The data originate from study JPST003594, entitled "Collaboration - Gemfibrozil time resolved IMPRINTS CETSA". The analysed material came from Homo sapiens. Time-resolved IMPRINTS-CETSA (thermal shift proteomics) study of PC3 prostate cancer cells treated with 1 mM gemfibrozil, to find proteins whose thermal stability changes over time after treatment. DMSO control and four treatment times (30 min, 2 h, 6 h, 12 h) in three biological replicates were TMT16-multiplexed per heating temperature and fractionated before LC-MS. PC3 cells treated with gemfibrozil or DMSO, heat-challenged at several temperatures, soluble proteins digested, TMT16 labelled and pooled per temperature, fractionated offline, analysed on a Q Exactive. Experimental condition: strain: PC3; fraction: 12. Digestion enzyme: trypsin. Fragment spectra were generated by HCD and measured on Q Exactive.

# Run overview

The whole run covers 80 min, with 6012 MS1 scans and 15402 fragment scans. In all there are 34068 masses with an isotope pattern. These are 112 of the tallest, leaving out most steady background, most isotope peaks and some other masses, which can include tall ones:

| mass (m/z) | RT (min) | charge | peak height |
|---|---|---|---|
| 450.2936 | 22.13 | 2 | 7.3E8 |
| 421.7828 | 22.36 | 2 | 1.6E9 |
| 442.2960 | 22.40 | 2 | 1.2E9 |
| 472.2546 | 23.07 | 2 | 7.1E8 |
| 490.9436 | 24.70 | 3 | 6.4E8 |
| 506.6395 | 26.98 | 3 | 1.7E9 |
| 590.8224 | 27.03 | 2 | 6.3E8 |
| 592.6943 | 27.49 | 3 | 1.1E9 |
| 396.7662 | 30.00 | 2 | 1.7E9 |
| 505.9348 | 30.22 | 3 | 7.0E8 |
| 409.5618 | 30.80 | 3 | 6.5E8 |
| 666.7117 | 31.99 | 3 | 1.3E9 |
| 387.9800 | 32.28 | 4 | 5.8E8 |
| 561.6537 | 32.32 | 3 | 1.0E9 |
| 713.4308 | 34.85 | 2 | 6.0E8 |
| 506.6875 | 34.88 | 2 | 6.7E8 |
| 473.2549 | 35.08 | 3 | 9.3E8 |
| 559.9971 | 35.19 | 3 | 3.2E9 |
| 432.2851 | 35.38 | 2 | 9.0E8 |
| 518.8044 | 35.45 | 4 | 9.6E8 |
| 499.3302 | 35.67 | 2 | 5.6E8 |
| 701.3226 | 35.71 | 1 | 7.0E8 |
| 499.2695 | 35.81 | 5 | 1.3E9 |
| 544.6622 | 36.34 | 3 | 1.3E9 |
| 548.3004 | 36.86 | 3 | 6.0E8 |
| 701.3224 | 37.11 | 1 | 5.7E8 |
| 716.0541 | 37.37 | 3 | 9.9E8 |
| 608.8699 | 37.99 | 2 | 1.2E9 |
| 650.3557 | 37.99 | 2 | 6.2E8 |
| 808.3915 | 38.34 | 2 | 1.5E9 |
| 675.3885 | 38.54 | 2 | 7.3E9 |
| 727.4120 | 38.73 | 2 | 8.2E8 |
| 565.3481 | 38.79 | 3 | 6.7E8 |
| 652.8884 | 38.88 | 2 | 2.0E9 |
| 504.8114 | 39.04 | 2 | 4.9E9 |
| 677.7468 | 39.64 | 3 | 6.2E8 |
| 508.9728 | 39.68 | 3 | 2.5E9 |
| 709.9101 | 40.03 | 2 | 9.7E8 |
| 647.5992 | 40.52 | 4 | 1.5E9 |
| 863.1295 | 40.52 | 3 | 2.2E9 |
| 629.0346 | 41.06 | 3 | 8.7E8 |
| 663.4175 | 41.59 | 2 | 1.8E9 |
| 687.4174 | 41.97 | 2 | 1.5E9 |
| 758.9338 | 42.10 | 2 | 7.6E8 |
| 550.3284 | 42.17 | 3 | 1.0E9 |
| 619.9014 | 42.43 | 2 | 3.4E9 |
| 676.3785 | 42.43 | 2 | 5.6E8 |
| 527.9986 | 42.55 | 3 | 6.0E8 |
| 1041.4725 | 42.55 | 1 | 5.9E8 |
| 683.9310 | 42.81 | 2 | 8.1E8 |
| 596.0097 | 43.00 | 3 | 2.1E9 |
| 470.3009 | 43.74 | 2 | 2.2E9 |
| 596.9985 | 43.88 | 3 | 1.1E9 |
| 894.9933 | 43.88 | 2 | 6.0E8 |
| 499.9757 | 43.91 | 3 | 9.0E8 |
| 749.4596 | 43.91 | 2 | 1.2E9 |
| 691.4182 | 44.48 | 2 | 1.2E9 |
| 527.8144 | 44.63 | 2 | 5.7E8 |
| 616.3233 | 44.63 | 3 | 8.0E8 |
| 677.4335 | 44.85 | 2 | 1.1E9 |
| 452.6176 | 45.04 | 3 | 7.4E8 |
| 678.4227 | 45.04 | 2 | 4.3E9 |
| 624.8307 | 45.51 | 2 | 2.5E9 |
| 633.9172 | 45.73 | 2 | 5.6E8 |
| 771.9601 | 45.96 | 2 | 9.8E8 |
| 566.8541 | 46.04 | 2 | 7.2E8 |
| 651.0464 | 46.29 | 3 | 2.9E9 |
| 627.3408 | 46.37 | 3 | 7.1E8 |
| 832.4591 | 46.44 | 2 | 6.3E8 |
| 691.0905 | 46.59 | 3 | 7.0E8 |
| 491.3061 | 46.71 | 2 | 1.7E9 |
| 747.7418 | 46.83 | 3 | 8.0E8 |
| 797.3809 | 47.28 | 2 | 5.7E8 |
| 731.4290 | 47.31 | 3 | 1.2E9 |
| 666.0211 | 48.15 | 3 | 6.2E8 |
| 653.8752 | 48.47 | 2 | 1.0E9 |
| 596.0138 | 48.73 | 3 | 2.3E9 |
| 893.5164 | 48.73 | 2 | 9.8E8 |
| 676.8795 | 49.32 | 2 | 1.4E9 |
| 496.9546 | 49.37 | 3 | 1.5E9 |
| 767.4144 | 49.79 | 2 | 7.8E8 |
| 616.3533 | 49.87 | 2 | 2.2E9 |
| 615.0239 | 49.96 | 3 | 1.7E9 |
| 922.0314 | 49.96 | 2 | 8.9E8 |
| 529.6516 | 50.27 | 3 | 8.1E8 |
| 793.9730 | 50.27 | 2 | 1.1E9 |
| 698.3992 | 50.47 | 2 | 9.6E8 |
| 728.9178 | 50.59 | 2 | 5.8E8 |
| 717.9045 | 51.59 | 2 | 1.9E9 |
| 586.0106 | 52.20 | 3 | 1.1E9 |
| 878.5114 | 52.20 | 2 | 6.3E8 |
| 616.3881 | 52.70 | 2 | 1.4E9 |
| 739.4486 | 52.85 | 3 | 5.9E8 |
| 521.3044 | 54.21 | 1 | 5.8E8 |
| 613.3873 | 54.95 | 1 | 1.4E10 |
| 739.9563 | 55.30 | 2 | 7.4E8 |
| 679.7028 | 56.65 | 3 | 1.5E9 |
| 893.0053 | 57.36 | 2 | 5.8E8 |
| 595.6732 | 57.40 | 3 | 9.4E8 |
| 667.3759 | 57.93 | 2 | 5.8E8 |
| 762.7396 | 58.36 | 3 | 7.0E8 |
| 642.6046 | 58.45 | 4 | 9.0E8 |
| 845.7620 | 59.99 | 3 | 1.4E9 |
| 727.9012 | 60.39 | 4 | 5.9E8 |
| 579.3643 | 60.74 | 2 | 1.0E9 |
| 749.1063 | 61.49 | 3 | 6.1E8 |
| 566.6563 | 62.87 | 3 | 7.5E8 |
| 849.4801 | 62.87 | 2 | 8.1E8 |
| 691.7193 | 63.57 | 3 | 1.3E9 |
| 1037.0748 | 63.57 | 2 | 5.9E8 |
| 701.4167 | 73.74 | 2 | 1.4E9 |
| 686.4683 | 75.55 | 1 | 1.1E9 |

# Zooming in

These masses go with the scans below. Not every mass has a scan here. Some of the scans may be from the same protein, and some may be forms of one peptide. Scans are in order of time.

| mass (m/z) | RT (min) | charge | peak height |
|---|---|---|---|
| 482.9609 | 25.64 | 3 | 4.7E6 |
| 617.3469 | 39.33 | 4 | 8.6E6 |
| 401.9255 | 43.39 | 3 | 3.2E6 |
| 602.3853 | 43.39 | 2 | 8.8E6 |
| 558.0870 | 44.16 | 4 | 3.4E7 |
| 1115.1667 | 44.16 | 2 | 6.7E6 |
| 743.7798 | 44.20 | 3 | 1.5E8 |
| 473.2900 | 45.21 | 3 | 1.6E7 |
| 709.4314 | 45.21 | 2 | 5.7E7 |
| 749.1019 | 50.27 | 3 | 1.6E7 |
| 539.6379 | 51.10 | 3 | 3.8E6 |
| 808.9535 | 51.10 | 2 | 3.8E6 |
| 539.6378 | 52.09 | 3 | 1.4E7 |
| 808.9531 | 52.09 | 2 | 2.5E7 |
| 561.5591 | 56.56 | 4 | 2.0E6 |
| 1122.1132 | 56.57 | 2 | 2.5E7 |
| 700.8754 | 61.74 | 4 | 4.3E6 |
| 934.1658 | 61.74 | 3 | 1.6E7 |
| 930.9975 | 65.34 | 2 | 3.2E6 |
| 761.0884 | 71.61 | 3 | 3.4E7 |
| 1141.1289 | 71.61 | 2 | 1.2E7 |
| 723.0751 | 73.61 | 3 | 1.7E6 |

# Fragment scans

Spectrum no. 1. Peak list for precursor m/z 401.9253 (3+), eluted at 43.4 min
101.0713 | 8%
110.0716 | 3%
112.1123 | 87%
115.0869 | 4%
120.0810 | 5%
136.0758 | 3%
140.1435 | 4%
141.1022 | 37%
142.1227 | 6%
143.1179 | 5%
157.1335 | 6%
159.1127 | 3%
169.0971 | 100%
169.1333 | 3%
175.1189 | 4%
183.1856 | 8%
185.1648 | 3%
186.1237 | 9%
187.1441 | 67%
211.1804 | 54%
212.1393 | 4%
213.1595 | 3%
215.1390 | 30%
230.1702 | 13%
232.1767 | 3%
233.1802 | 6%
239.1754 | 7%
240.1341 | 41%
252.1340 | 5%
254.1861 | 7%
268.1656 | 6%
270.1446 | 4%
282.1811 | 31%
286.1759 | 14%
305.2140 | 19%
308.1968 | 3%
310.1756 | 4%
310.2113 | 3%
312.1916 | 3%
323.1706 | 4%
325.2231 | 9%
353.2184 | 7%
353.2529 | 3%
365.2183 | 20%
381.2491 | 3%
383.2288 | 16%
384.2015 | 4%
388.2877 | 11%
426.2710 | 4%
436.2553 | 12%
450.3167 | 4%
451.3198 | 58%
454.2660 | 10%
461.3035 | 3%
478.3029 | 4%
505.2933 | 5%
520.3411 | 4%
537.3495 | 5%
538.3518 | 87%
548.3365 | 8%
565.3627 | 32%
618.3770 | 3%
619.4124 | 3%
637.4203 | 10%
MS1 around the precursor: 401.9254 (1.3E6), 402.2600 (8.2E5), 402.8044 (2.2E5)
Peptide: TIAPALVSK[TMTpro]
Confidence: very high
From: Alpha-enolase (ENO1, P06733)
Marked peaks:
| m/z | ion |
|---|---|
| 187.1441 | a2 |
| 215.1390 | b2 |
| 240.1341 | internal APA |
| 268.1656 | b3-H2O |
| 282.1811 | internal IAP |
| 286.1759 | b3 |
| 305.2140 | whole tag |
| 310.2113 | y3-H2O(2+) |
| 353.2184 | internal IAPA |
| 365.2183 | b4-H2O |
| 381.2491 | internal PALV |
| 383.2288 | b4 |
| 426.2710 | a5 |
| 436.2553 | b5-H2O |
| 451.3198 | y1 |
| 454.2660 | b5 |
| 520.3411 | y2-H2O |
| 538.3518 | y2 |
| 619.4124 | y3-H2O |
| 637.4203 | y3 |

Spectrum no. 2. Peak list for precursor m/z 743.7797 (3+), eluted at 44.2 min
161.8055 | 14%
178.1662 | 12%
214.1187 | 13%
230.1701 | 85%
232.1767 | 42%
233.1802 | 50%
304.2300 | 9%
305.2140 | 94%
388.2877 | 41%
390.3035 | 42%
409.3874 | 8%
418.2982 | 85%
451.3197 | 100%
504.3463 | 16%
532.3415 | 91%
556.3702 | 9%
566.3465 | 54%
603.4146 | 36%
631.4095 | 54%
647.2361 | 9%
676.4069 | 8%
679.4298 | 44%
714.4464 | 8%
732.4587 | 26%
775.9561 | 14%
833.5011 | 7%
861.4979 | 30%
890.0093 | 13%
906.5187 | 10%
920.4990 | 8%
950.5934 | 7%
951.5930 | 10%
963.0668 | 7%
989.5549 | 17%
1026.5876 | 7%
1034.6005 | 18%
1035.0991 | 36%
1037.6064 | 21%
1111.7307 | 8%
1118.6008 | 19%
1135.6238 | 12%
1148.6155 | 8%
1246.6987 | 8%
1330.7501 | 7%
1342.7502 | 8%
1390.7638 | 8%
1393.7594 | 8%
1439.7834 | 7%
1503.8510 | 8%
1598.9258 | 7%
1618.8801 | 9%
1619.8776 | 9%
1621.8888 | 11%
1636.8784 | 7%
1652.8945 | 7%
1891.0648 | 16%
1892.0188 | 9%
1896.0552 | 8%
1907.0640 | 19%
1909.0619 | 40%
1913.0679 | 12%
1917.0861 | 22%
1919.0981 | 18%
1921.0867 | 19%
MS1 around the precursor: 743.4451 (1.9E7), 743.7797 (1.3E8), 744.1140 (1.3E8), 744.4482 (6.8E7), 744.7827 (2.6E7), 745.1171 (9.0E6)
Peptide: [TMTpro]-LNVTEQEK[TMTpro]IDK[TMTpro]
Confidence: very high
From: Alpha-enolase (ENO1, P06733)
Marked peaks:
| m/z | ion |
|---|---|
| 214.1187 | internal NV |
| 305.2140 | whole tag |
| 390.3035 | a1 |
| 418.2982 | b1 |
| 451.3197 | y1 |
| 504.3463 | a2 |
| 532.3415 | b2 |
| 556.3702 | y4(2+) |
| 566.3465 | y2 |
| 603.4146 | a3 |
| 631.4095 | b3 |
| 676.4069 | y6-NH3(2+) |
| 679.4298 | y3 |
| 714.4464 | b4-H2O |
| 732.4587 | b4 |
| 775.9561 | b8(2+) |
| 833.5011 | a5 |
| 861.4979 | b5 |
| 890.0093 | b10(2+) |
| 906.5187 | y10(2+) |
| 989.5549 | b6 |
| 1111.7307 | y4 |
| 1118.6008 | b7 |
| 1598.9258 | y8 |

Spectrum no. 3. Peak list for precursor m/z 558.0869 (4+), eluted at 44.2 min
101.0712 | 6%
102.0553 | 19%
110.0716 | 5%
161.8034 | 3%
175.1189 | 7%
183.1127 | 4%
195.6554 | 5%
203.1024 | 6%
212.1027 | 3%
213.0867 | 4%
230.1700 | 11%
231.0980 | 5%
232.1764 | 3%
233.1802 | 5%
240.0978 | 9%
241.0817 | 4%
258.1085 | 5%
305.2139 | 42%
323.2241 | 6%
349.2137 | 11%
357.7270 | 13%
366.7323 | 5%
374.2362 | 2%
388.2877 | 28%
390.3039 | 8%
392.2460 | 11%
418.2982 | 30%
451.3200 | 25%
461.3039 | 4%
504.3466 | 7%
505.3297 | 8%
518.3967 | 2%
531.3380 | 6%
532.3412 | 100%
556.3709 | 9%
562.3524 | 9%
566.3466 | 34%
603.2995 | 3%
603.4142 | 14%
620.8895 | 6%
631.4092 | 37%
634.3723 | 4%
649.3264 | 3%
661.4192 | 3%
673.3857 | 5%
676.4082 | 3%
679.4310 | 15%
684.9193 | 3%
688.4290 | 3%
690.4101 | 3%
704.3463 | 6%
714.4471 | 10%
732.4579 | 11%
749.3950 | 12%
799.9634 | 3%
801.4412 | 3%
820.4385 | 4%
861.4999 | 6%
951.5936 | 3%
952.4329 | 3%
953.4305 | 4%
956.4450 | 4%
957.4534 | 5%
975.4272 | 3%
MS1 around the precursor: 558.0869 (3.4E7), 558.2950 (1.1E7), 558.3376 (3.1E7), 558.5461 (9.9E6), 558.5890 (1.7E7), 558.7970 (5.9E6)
The same neutral mass as scan 2, in a different charge state and at about the same time. The peaks in common include that scan's b2, b3, b4, b5, y1, y2, y3 and y4(2+).
Peptide: [TMTpro]-LNVTEQEK[TMTpro]IDK[TMTpro]
Confidence: very high
From: Alpha-enolase (ENO1, P06733)
Marked peaks:
| m/z | ion |
|---|---|
| 101.0712 | imm. Q |
| 102.0553 | imm. E |
| 203.1024 | internal TE-CO |
| 213.0867 | internal TE-H2O |
| 231.0980 | internal TE |
| 240.0978 | internal EQ-H2O |
| 258.1085 | internal EQ |
| 305.2139 | whole tag |
| 390.3039 | a1 |
| 418.2982 | b1 |
| 451.3200 | y1 |
| 504.3466 | a2 |
| 532.3412 | b2 |
| 556.3709 | y4(2+) |
| 562.3524 | internal EK[TMTpro] |
| 566.3466 | y2 |
| 603.4142 | a3 |
| 620.8895 | y5(2+) |
| 631.4092 | b3 |
| 661.4192 | y3-H2O |
| 676.4082 | y6-NH3(2+) |
| 679.4310 | y3 |
| 684.9193 | y6(2+) |
| 690.4101 | internal QEK[TMTpro] |
| 714.4471 | b4-H2O |
| 732.4579 | b4 |
| 799.9634 | y8(2+) |
| 861.4999 | b5 |

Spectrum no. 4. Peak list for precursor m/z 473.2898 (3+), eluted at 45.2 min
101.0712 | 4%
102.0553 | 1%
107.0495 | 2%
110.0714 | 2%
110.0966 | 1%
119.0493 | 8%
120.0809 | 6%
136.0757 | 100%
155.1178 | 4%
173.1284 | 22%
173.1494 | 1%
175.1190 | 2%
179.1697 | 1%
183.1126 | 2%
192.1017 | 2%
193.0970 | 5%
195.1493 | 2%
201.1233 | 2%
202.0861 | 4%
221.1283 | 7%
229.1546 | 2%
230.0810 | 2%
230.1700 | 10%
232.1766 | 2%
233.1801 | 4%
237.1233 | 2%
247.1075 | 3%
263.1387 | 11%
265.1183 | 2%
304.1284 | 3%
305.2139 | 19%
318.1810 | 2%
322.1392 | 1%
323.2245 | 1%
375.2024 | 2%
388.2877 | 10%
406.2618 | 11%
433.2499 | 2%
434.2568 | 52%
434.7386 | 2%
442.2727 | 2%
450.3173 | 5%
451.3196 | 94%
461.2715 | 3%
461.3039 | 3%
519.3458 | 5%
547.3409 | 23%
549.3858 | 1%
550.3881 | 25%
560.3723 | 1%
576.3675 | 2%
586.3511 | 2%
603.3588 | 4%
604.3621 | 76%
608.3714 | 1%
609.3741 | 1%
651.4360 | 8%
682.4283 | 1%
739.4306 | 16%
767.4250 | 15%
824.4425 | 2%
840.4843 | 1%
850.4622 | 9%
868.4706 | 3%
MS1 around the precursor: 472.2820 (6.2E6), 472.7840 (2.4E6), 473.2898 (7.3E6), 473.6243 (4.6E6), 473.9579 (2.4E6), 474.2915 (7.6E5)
Peptide: [TMTpro]-ELGYTVK[TMTpro]
Confidence: very high
From: Alpha-2-macroglobulin receptor-associated protein (LRPAP1, P30533)
Marked peaks:
| m/z | ion |
|---|---|
| 102.0553 | imm. E |
| 136.0757 | imm. Y |
| 173.1284 | internal TV-CO |
| 183.1126 | internal TV-H2O |
| 201.1233 | internal TV |
| 237.1233 | internal YT-CO |
| 247.1075 | internal YT-H2O |
| 265.1183 | internal YT |
| 304.1284 | internal GYT-H2O |
| 305.2139 | whole tag |
| 322.1392 | internal GYT |
| 406.2618 | a1 |
| 434.2568 | b1 |
| 451.3196 | y1 |
| 519.3458 | a2 |
| 547.3409 | b2 |
| 550.3881 | y2 |
| 576.3675 | a3 |
| 586.3511 | b3-H2O |
| 604.3621 | b3 |
| 651.4360 | y3 |
| 739.4306 | a4 |
| 767.4250 | b4 |
| 850.4622 | b5-H2O |
| 868.4706 | b5 |

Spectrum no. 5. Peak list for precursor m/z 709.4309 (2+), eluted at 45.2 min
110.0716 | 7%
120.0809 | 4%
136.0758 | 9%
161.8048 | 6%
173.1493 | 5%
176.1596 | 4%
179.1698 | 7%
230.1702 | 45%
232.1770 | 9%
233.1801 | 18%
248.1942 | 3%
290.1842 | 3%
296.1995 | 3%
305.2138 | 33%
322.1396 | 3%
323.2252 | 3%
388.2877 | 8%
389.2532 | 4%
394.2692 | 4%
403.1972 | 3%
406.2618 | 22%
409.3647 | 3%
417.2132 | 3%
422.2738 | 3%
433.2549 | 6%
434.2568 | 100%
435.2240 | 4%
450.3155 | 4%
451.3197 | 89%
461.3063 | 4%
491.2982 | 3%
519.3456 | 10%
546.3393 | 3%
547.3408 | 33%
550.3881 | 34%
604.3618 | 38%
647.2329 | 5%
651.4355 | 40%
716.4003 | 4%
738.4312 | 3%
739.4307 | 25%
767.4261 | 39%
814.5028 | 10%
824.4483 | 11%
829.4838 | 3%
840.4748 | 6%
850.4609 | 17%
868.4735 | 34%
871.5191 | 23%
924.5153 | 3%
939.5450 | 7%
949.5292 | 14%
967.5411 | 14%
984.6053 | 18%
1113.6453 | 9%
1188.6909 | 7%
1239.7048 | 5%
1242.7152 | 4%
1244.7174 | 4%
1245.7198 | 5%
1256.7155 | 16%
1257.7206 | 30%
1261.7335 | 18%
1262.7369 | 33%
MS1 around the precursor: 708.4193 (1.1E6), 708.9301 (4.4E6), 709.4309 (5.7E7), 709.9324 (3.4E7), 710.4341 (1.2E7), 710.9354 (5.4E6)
The same neutral mass as scan 4, at another charge and at about the same time. The peaks in common include that scan's b1, b2, b3, b4, b5, y1, y2 and y3.
Peptide: [TMTpro]-ELGYTVK[TMTpro]
Confidence: very high
From: Alpha-2-macroglobulin receptor-associated protein (LRPAP1, P30533)
Marked peaks:
| m/z | ion |
|---|---|
| 136.0758 | imm. Y |
| 305.2138 | whole tag |
| 322.1396 | internal GYT |
| 406.2618 | a1 |
| 434.2568 | b1 |
| 435.2240 | internal LGYT |
| 451.3197 | y1 |
| 519.3456 | a2 |
| 547.3408 | b2 |
| 550.3881 | y2 |
| 604.3618 | b3 |
| 651.4355 | y3 |
| 739.4307 | a4 |
| 767.4261 | b4 |
| 814.5028 | y4 |
| 840.4748 | a5 |
| 850.4609 | b5-H2O |
| 868.4735 | b5 |
| 871.5191 | y5 |
| 939.5450 | a6 |
| 949.5292 | b6-H2O |
| 967.5411 | b6 |
| 984.6053 | y6 |

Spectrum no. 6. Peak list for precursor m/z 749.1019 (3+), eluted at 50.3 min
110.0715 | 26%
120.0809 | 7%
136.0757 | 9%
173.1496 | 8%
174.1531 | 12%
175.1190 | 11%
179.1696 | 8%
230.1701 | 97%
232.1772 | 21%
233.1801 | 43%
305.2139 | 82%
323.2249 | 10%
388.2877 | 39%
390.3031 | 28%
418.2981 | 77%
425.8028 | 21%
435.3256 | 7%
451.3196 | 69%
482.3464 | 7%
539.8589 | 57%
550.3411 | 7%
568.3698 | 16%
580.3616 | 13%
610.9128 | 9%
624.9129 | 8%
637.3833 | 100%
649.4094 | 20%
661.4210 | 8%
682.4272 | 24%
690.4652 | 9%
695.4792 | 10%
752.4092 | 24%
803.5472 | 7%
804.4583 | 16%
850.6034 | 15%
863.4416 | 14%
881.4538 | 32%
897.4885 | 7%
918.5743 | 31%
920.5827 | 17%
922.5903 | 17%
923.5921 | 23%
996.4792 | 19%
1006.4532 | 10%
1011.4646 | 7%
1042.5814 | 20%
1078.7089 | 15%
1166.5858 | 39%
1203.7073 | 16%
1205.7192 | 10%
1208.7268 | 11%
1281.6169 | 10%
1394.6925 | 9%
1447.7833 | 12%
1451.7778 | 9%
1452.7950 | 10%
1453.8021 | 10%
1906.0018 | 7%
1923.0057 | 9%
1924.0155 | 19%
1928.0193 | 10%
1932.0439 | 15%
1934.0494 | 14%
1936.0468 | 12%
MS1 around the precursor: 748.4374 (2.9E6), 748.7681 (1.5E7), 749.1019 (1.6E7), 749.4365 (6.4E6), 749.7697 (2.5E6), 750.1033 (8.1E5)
Peptide: [TMTpro]-LK[TMTpro]LDGLDEDGEK[TMTpro] selected as M+1
Confidence: very high
From: Alpha-2-macroglobulin receptor-associated protein (LRPAP1, P30533)
Marked peaks:
| m/z | ion |
|---|---|
| 305.2139 | whole tag |
| 390.3031 | a1 |
| 418.2981 | b1 |
| 425.8028 | b2(2+) |
| 451.3196 | y1 |
| 482.3464 | b3(2+) |
| 539.8589 | b4(2+) |
| 568.3698 | b5(2+) |
| 580.3616 | y2 |
| 624.9129 | b6(2+) |
| 637.3833 | y3 |
| 661.4210 | internal K[TMTpro]LD |
| 682.4272 | b7(2+) |
| 752.4092 | y4 |
| 804.4583 | b9(2+) |
| 850.6034 | b2 |
| 863.4416 | y5-H2O |
| 881.4538 | y5 |
| 897.4885 | b11(2+) |
| 996.4792 | y6 |
| 1078.7089 | b4 |
| 1166.5858 | y8 |
| 1281.6169 | y9 |
| 1394.6925 | y10 |

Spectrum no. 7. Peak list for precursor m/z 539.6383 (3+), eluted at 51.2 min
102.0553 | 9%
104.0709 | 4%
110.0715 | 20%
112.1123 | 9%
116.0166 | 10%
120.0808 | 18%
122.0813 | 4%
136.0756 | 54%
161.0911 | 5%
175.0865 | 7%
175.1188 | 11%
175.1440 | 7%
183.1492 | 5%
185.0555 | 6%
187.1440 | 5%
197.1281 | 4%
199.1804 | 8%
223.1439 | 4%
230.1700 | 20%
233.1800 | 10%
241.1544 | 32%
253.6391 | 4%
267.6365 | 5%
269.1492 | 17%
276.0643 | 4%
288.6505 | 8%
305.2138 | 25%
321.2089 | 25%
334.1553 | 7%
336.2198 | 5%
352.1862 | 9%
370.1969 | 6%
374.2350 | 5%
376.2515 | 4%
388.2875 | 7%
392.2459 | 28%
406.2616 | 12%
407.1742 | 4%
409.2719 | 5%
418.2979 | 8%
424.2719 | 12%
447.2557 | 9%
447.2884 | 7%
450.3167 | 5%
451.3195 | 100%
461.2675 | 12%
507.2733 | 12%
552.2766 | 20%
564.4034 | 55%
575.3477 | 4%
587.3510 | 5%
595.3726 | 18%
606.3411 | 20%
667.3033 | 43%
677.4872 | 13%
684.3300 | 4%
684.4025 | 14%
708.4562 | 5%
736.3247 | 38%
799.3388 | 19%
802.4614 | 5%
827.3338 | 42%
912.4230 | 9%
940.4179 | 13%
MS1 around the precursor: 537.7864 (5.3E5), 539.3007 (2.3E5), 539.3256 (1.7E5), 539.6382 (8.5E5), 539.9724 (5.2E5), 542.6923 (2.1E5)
Peptide: [TMTpro]-SC[Carbamidomethyl]N[Deamidated]C[Carbamidomethyl]LLLK[TMTpro]
Confidence: very high
From: Alpha-enolase (ENO1, P06733)
Marked peaks:
| m/z | ion |
|---|---|
| 305.2138 | whole tag |
| 392.2459 | b1 |
| 451.3195 | y1 |
| 552.2766 | b2 |
| 564.4034 | y2 |
| 667.3033 | b3 |
| 677.4872 | y3 |
| 799.3388 | a4 |
| 827.3338 | b4 |
| 912.4230 | a5 |
| 940.4179 | b5 |

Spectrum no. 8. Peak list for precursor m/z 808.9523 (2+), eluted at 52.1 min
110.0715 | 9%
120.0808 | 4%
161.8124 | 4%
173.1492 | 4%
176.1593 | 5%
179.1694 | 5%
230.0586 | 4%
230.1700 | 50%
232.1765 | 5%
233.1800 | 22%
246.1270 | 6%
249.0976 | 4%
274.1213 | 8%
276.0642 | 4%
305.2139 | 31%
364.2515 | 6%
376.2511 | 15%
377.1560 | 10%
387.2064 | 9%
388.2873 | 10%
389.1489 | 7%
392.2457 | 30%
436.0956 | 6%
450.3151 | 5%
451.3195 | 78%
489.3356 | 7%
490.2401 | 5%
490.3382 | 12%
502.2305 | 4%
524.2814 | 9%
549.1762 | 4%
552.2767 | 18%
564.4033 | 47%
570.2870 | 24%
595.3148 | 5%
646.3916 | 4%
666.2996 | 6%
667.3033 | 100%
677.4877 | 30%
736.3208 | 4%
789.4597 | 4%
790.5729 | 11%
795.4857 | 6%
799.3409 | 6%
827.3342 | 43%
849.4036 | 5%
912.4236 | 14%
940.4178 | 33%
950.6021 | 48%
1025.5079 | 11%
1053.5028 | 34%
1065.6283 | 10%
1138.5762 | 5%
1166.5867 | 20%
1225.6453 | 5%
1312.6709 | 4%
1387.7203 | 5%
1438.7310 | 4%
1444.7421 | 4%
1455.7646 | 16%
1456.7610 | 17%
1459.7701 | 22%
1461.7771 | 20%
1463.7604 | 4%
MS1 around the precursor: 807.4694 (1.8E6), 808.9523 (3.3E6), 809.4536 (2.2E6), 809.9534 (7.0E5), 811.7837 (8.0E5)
The same neutral mass as scan 7, at another charge. The peaks in common include scan 7's b1, b2, b3, b4, b5, y1, y2 and y3.
Peptide: [TMTpro]-SC[Carbamidomethyl]N[Deamidated]C[Carbamidomethyl]LLLK[TMTpro]
Confidence: very high
From: Alpha-enolase (ENO1, P06733)
Marked peaks:
| m/z | ion |
|---|---|
| 246.1270 | internal C[Carbamidomethyl]L-CO |
| 274.1213 | internal C[Carbamidomethyl]L |
| 276.0642 | internal C[Carbamidomethyl]N[Deamidated] |
| 305.2139 | whole tag |
| 364.2515 | a1 |
| 387.2064 | internal C[Carbamidomethyl]LL |
| 389.1489 | internal N[Deamidated]C[Carbamidomethyl]L |
| 392.2457 | b1 |
| 436.0956 | internal C[Carbamidomethyl]N[Deamidated]C[Carbamidomethyl] |
| 451.3195 | y1 |
| 502.2305 | internal N[Deamidated]C[Carbamidomethyl]LL |
| 524.2814 | a2 |
| 549.1762 | internal C[Carbamidomethyl]N[Deamidated]C[Carbamidomethyl]L |
| 552.2767 | b2 |
| 564.4033 | y2 |
| 667.3033 | b3 |
| 677.4877 | y3 |
| 790.5729 | y4 |
| 799.3409 | a4 |
| 827.3342 | b4 |
| 912.4236 | a5 |
| 940.4178 | b5 |
| 950.6021 | y5 |
| 1025.5079 | a6 |
| 1053.5028 | b6 |
| 1065.6283 | y6 |
| 1166.5867 | b7 |

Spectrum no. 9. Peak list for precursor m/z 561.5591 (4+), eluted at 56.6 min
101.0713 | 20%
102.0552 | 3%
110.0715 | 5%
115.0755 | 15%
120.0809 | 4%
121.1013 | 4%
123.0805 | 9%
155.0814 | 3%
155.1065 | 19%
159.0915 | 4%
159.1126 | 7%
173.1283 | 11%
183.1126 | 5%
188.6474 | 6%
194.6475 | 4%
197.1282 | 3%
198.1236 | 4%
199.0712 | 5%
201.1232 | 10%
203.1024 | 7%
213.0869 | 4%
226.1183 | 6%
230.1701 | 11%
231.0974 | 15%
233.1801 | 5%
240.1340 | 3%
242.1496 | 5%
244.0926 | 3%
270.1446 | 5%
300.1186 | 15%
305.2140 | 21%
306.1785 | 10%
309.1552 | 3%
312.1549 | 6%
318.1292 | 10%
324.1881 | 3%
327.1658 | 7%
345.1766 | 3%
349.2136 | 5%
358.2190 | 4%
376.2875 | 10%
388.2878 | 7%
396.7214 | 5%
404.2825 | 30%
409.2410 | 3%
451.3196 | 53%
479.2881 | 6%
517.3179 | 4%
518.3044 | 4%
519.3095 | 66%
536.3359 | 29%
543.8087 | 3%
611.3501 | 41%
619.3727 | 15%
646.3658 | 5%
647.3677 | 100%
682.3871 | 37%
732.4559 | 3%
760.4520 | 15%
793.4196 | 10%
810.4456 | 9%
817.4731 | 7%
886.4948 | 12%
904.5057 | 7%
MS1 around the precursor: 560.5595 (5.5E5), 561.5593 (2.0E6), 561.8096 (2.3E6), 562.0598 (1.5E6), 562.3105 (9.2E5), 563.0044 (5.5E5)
Peptide: [TMTpro]-VN[Deamidated]QIGSVTESLQAC[Carbamidomethyl]K[TMTpro]
Confidence: moderate
Next best: [TMTpro]-VN[Deamidated]QIGSVTESIQAC[Carbamidomethyl]K[TMTpro] [very low]
From: Alpha-enolase (ENO1, P06733) (or a close relative)
Marked peaks, taking the likeliest candidate:
| m/z | ion |
|---|---|
| 101.0713 | imm. Q |
| 102.0552 | imm. E |
| 173.1283 | internal VT-CO |
| 183.1126 | internal VT-H2O |
| 201.1232 | internal VT |
| 203.1024 | internal TE-CO |
| 213.0869 | internal TE-H2O |
| 231.0974 | internal TE |
| 242.1496 | internal QI |
| 244.0926 | internal N[Deamidated]Q |
| 300.1186 | internal TES-H2O |
| 305.2140 | whole tag |
| 306.1785 | y2(2+) |
| 318.1292 | internal TES |
| 345.1766 | internal GSVT |
| 376.2875 | a1 |
| 404.2825 | b1 |
| 451.3196 | y1 |
| 519.3095 | b2 |
| 611.3501 | y2 |
| 619.3727 | a3 |
| 647.3677 | b3 |
| 682.3871 | y3 |
| 732.4559 | a4 |
| 760.4520 | b4 |
| 793.4196 | y4-NH3 |
| 810.4456 | y4 |
| 817.4731 | b5 |
| 886.4948 | b6-H2O |
| 904.5057 | b6 |

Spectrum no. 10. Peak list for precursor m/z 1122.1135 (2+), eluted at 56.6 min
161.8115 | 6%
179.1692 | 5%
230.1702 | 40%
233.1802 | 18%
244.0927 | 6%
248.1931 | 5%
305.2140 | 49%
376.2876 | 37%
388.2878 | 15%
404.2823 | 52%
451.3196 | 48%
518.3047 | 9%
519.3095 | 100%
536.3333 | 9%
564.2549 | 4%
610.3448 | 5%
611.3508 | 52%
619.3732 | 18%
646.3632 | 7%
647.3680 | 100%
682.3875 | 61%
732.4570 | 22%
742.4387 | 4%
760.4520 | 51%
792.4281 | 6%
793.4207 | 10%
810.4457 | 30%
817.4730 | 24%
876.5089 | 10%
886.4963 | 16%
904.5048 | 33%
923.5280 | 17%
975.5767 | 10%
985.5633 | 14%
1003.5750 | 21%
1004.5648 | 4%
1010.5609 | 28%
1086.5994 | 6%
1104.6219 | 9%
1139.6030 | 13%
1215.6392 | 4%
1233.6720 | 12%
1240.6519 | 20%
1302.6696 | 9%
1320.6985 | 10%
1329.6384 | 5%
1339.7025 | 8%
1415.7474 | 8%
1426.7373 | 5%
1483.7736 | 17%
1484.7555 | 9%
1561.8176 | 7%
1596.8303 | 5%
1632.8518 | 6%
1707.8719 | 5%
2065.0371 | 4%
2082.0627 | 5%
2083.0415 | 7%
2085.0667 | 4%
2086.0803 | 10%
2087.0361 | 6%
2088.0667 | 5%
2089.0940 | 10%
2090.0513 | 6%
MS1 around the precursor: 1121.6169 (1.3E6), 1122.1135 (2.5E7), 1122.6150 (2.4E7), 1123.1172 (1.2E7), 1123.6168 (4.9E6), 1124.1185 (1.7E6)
Peptide: [TMTpro]-VN[Deamidated]QIGSVTESLQAC[Carbamidomethyl]K[TMTpro]
Confidence: moderate
Next best: [TMTpro]-VN[Deamidated]QIGSVTESIQAC[Carbamidomethyl]K[TMTpro] [very low]
From: Alpha-enolase (ENO1, P06733) (or a close relative)
Marked peaks, taking the likeliest candidate:
| m/z | ion |
|---|---|
| 244.0927 | internal N[Deamidated]Q |
| 305.2140 | whole tag |
| 376.2876 | a1 |
| 404.2823 | b1 |
| 451.3196 | y1 |
| 519.3095 | b2 |
| 611.3508 | y2 |
| 619.3732 | a3 |
| 647.3680 | b3 |
| 682.3875 | y3 |
| 732.4570 | a4 |
| 742.4387 | b4-H2O |
| 760.4520 | b4 |
| 793.4207 | y4-NH3 |
| 810.4457 | y4 |
| 817.4730 | b5 |
| 876.5089 | a6 |
| 886.4963 | b6-H2O |
| 904.5048 | b6 |
| 923.5280 | y5 |
| 975.5767 | a7 |
| 985.5633 | b7-H2O |
| 1003.5750 | b7 |
| 1010.5609 | y6 |
| 1104.6219 | b8 |
| 1139.6030 | y7 |
| 1233.6720 | b9 |
| 1240.6519 | y8 |
| 1320.6985 | b10 |
| 1483.7736 | y11 |

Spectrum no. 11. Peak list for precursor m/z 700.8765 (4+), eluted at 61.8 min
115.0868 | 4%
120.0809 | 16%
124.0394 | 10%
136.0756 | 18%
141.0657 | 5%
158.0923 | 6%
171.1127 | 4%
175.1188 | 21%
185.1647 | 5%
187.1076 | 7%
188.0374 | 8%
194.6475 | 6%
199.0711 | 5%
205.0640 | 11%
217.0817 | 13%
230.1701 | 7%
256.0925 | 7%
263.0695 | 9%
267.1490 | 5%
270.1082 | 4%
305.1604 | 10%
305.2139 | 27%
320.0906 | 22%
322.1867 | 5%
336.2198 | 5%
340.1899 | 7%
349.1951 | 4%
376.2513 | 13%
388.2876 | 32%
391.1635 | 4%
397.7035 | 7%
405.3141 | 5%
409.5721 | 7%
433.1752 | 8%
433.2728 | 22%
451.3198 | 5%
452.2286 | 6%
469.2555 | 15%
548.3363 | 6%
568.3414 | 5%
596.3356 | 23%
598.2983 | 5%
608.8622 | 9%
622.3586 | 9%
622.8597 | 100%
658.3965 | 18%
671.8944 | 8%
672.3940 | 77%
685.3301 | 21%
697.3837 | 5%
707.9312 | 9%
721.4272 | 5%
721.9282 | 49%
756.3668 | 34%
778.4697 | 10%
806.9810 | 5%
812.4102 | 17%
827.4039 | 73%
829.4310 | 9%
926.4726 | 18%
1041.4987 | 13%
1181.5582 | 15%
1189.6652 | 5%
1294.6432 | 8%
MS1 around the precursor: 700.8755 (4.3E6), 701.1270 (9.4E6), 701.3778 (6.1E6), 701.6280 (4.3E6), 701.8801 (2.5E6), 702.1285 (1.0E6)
Peptide: [TMTpro]-AGYTDK[TMTpro]VVIGM[Oxidation]DVAASEFFR
Confidence: very high
From: Alpha-enolase (ENO1, P06733)
Marked peaks:
| m/z | ion |
|---|---|
| 120.0809 | imm. F |
| 136.0756 | imm. Y |
| 158.0923 | y1-NH3 |
| 171.1127 | internal IG |
| 175.1188 | y1 |
| 199.0711 | internal TD-H2O |
| 205.0640 | internal GM[Oxidation] |
| 217.0817 | internal TD |
| 263.0695 | internal M[Oxidation]D |
| 305.1604 | y2-NH3 |
| 305.2139 | whole tag |
| 320.0906 | internal GM[Oxidation]D |
| 322.1867 | y2 |
| 376.2513 | b1 |
| 433.1752 | internal IGM[Oxidation]D |
| 433.2728 | b2 |
| 452.2286 | y3-NH3 |
| 469.2555 | y3 |
| 548.3363 | internal DK[TMTpro] |
| 568.3414 | a3 |
| 596.3356 | b3 |
| 598.2983 | y4 |
| 622.8597 | b6(2+) |
| 672.3940 | b7(2+) |
| 685.3301 | y5 |
| 697.3837 | b4 |
| 721.9282 | b8(2+) |
| 756.3668 | y6 |
| 778.4697 | b9(2+) |
| 806.9810 | b10(2+) |
| 812.4102 | b5 |
| 827.4039 | y7 |
| 926.4726 | y8 |
| 1041.4987 | y9 |
| 1181.5582 | y11-CH4SO |
| 1294.6432 | y12-CH4SO |

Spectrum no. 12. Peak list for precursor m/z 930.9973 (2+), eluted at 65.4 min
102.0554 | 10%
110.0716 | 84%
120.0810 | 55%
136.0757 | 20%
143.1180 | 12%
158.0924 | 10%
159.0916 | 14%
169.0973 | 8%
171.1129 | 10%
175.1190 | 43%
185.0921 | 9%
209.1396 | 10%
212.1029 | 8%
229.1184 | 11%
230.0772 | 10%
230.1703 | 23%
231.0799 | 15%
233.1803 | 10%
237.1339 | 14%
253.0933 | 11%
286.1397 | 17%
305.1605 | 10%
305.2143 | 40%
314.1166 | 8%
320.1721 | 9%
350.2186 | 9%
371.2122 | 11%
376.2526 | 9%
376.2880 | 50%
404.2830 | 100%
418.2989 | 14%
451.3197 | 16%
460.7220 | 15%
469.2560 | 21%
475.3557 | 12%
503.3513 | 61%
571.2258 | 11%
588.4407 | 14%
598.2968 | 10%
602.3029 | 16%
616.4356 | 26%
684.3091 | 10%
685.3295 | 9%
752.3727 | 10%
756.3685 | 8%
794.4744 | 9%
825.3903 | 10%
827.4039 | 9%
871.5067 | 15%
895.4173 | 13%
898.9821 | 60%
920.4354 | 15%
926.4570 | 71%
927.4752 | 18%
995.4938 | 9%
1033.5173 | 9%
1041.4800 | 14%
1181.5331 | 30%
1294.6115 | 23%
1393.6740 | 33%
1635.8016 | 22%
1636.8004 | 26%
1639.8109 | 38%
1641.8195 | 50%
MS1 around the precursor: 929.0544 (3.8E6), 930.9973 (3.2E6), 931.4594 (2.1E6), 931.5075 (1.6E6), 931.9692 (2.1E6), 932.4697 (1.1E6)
Against scan 11, this peptide measures about 939.50 Da lighter. The peaks in common include scan 11's y1, y3, y4, y5, y6 and y7.
Peptide: [TMTpro]-VVIGM[Oxidation]DVAASEFFR
Confidence: very high
From: Alpha-enolase (ENO1, P06733)
Marked peaks:
| m/z | ion |
|---|---|
| 102.0554 | imm. E |
| 120.0810 | imm. F |
| 158.0924 | y1-NH3 |
| 175.1190 | y1 |
| 286.1397 | internal DVA |
| 305.1605 | y2-NH3 |
| 305.2143 | whole tag |
| 376.2880 | a1 |
| 404.2830 | b1 |
| 469.2560 | y3 |
| 475.3557 | a2 |
| 503.3513 | b2 |
| 588.4407 | a3 |
| 598.2968 | y4 |
| 616.4356 | b3 |
| 685.3295 | y5 |
| 756.3685 | y6 |
| 827.4039 | y7 |

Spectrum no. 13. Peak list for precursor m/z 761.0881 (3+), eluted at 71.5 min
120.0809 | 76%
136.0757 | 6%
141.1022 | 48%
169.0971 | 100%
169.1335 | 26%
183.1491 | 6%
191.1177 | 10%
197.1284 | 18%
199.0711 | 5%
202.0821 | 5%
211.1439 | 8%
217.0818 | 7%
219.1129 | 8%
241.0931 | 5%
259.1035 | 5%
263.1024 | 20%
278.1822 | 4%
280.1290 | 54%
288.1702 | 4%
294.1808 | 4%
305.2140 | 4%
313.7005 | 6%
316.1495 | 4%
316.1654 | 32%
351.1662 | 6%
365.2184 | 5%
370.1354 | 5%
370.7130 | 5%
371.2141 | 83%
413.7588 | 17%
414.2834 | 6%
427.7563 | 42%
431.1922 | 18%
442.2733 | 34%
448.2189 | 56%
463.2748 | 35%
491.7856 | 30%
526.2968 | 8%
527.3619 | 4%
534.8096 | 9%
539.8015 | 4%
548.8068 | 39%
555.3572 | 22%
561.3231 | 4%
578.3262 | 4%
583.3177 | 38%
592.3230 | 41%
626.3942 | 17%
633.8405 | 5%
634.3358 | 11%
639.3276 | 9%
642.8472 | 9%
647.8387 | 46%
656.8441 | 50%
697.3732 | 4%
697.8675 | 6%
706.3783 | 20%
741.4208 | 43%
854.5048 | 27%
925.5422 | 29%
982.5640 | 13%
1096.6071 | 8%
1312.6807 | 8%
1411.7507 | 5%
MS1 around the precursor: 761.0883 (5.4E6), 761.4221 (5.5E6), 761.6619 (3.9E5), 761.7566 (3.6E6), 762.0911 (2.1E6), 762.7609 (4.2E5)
Peptide: [TMTpro]-HIADLAGNSEVILPVPAFN
Confidence: very high
From: Alpha-enolase (ENO1, P06733)
Marked peaks:
| m/z | ion |
|---|---|
| 120.0809 | imm. F |
| 141.1022 | internal PA-CO |
| 169.0971 | internal PA |
| 169.1335 | internal PV-CO |
| 183.1491 | internal LP-CO |
| 191.1177 | internal AF-CO |
| 197.1284 | internal PV |
| 199.0711 | internal SE-H2O |
| 202.0821 | internal NS |
| 211.1439 | internal LP |
| 217.0818 | internal SE |
| 219.1129 | internal AF |
| 241.0931 | internal GNS-H2O |
| 259.1035 | internal GNS |
| 263.1024 | y2-NH3 |
| 278.1822 | b2(2+) |
| 280.1290 | y2 |
| 294.1808 | internal PVP |
| 305.2140 | whole tag |
| 313.7005 | b3(2+) |
| 316.1495 | internal SEV |
| 316.1654 | internal PAF |
| 351.1662 | y3 |
| 365.2184 | internal PVPA |
| 371.2141 | b4(2+) |
| 427.7563 | b5(2+) |
| 431.1922 | y4-NH3 |
| 442.2733 | b1 |
| 448.2189 | y4 |
| 463.2748 | b6(2+) |
| 491.7856 | b7(2+) |
| 527.3619 | a2 |
| 539.8015 | b8-H2O(2+) |
| 548.8068 | b8(2+) |
| 555.3572 | b2 |
| 583.3177 | b9-H2O(2+) |
| 592.3230 | b9(2+) |
| 626.3942 | b3 |
| 647.8387 | b10-H2O(2+) |
| 656.8441 | b10(2+) |
| 697.3732 | b11-H2O(2+) |
| 697.8675 | b11-NH3(2+) |
| 706.3783 | b11(2+) |
| 741.4208 | b4 |
| 854.5048 | b5 |
| 925.5422 | b6 |
| 982.5640 | b7 |
| 1096.6071 | b8 |
| 1312.6807 | b10 |
| 1411.7507 | b11 |

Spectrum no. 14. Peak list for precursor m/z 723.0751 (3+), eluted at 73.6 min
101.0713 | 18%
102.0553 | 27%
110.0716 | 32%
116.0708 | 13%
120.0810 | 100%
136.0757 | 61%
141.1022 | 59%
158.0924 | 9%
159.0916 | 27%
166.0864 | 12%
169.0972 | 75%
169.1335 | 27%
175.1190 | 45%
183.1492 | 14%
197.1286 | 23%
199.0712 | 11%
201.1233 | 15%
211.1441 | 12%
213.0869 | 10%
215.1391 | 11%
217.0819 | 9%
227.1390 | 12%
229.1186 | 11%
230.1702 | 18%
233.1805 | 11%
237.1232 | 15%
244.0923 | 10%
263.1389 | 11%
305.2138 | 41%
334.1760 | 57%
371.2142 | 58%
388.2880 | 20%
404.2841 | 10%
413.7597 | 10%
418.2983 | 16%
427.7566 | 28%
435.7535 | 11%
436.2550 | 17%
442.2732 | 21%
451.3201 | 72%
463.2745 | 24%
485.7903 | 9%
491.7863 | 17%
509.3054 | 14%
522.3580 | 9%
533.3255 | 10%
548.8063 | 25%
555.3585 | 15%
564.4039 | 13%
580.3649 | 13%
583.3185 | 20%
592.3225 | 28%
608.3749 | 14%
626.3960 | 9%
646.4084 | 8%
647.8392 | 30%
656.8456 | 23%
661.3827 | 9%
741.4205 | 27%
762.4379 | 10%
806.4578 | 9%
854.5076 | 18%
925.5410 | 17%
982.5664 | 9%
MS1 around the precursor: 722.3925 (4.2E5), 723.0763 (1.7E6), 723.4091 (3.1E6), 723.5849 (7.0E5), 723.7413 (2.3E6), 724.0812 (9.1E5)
Against scan 13, the neutral mass is about 114.04 Da lighter. Recurring here: that scan's b5(2+), b6, b6(2+), b7, b7(2+), b8(2+), b9(2+) and b10(2+). Shifted by that mass: that scan's y2 to 166.0864 (y1 here), y3 to 237.1232 (y2 here), y4 to 334.1760 (y3 here).
Peptide: [TMTpro]-HIADLAGNSEVILPVPAF
Confidence: very high
From: Alpha-enolase (ENO1, P06733)
Marked peaks:
| m/z | ion |
|---|---|
| 102.0553 | imm. E |
| 110.0716 | imm. H |
| 120.0810 | imm. F |
| 141.1022 | internal PA-CO |
| 166.0864 | y1 |
| 169.0972 | internal PA |
| 169.1335 | internal PV-CO |
| 183.1492 | internal LP-CO |
| 197.1286 | internal PV |
| 199.0712 | internal SE-H2O |
| 201.1233 | internal DL-CO |
| 211.1441 | internal LP |
| 217.0819 | internal SE |
| 229.1186 | internal DL |
| 237.1232 | y2 |
| 305.2138 | whole tag |
| 334.1760 | y3 |
| 371.2142 | b4(2+) |
| 427.7566 | b5(2+) |
| 442.2732 | b1 |
| 463.2745 | b6(2+) |
| 491.7863 | b7(2+) |
| 548.8063 | b8(2+) |
| 555.3585 | b2 |
| 583.3185 | b9-H2O(2+) |
| 592.3225 | b9(2+) |
| 626.3960 | b3 |
| 647.8392 | b10-H2O(2+) |
| 656.8456 | b10(2+) |
| 741.4205 | b4 |
| 854.5076 | b5 |
| 925.5410 | b6 |
| 982.5664 | b7 |

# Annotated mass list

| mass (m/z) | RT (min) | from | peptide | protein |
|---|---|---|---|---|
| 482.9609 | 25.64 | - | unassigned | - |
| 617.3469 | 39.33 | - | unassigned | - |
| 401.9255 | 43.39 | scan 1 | TIAPALVSK[TMTpro] | ENO1 |
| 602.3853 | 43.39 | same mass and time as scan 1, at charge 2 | TIAPALVSK[TMTpro] | ENO1 |
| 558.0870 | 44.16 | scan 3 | [TMTpro]-LNVTEQEK[TMTpro]IDK[TMTpro] | ENO1 |
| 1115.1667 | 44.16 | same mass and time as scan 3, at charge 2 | [TMTpro]-LNVTEQEK[TMTpro]IDK[TMTpro] | ENO1 |
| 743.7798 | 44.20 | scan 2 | [TMTpro]-LNVTEQEK[TMTpro]IDK[TMTpro] | ENO1 |
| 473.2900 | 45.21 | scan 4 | [TMTpro]-ELGYTVK[TMTpro] | LRPAP1 |
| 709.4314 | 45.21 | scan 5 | [TMTpro]-ELGYTVK[TMTpro] | LRPAP1 |
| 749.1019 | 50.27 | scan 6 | [TMTpro]-LK[TMTpro]LDGLDEDGEK[TMTpro] selected as M+1 | LRPAP1 |
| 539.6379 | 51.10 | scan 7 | [TMTpro]-SC[Carbamidomethyl]N[Deamidated]C[Carbamidomethyl]LLLK[TMTpro] | ENO1 |
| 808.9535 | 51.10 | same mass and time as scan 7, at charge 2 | [TMTpro]-SC[Carbamidomethyl]N[Deamidated]C[Carbamidomethyl]LLLK[TMTpro] | ENO1 |
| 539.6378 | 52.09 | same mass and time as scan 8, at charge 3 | [TMTpro]-SC[Carbamidomethyl]N[Deamidated]C[Carbamidomethyl]LLLK[TMTpro] | ENO1 |
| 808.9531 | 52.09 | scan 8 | [TMTpro]-SC[Carbamidomethyl]N[Deamidated]C[Carbamidomethyl]LLLK[TMTpro] | ENO1 |
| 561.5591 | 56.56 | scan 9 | [TMTpro]-VN[Deamidated]QIGSVTESLQAC[Carbamidomethyl]K[TMTpro] (I or L uncertain) | ENO1 (or a close relative) |
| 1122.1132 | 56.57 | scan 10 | [TMTpro]-VN[Deamidated]QIGSVTESLQAC[Carbamidomethyl]K[TMTpro] (I or L uncertain) | ENO1 (or a close relative) |
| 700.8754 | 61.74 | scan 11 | [TMTpro]-AGYTDK[TMTpro]VVIGM[Oxidation]DVAASEFFR | ENO1 |
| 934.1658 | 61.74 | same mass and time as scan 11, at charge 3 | [TMTpro]-AGYTDK[TMTpro]VVIGM[Oxidation]DVAASEFFR | ENO1 |
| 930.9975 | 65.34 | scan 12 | [TMTpro]-VVIGM[Oxidation]DVAASEFFR | ENO1 |
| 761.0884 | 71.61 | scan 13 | [TMTpro]-HIADLAGNSEVILPVPAFN | ENO1 |
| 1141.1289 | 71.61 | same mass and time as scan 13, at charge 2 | [TMTpro]-HIADLAGNSEVILPVPAFN | ENO1 |
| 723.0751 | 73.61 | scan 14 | [TMTpro]-HIADLAGNSEVILPVPAF | ENO1 |

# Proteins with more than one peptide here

- Scans 1, 2, 3, 7, 8, 9, 10, 11, 12, 13 and 14: 8 peptides of Alpha-enolase (ENO1, P06733). These scans cover residues 72-80, 82-92, 133-151, 234-253 and 336-358 of its 434 residues. 1 of the peptides could also come from a close relative.
- Scans 4, 5 and 6: 2 peptides of Alpha-2-macroglobulin receptor-associated protein (LRPAP1, P30533). These scans cover residues 96-107 and 333-339 of its 357 residues.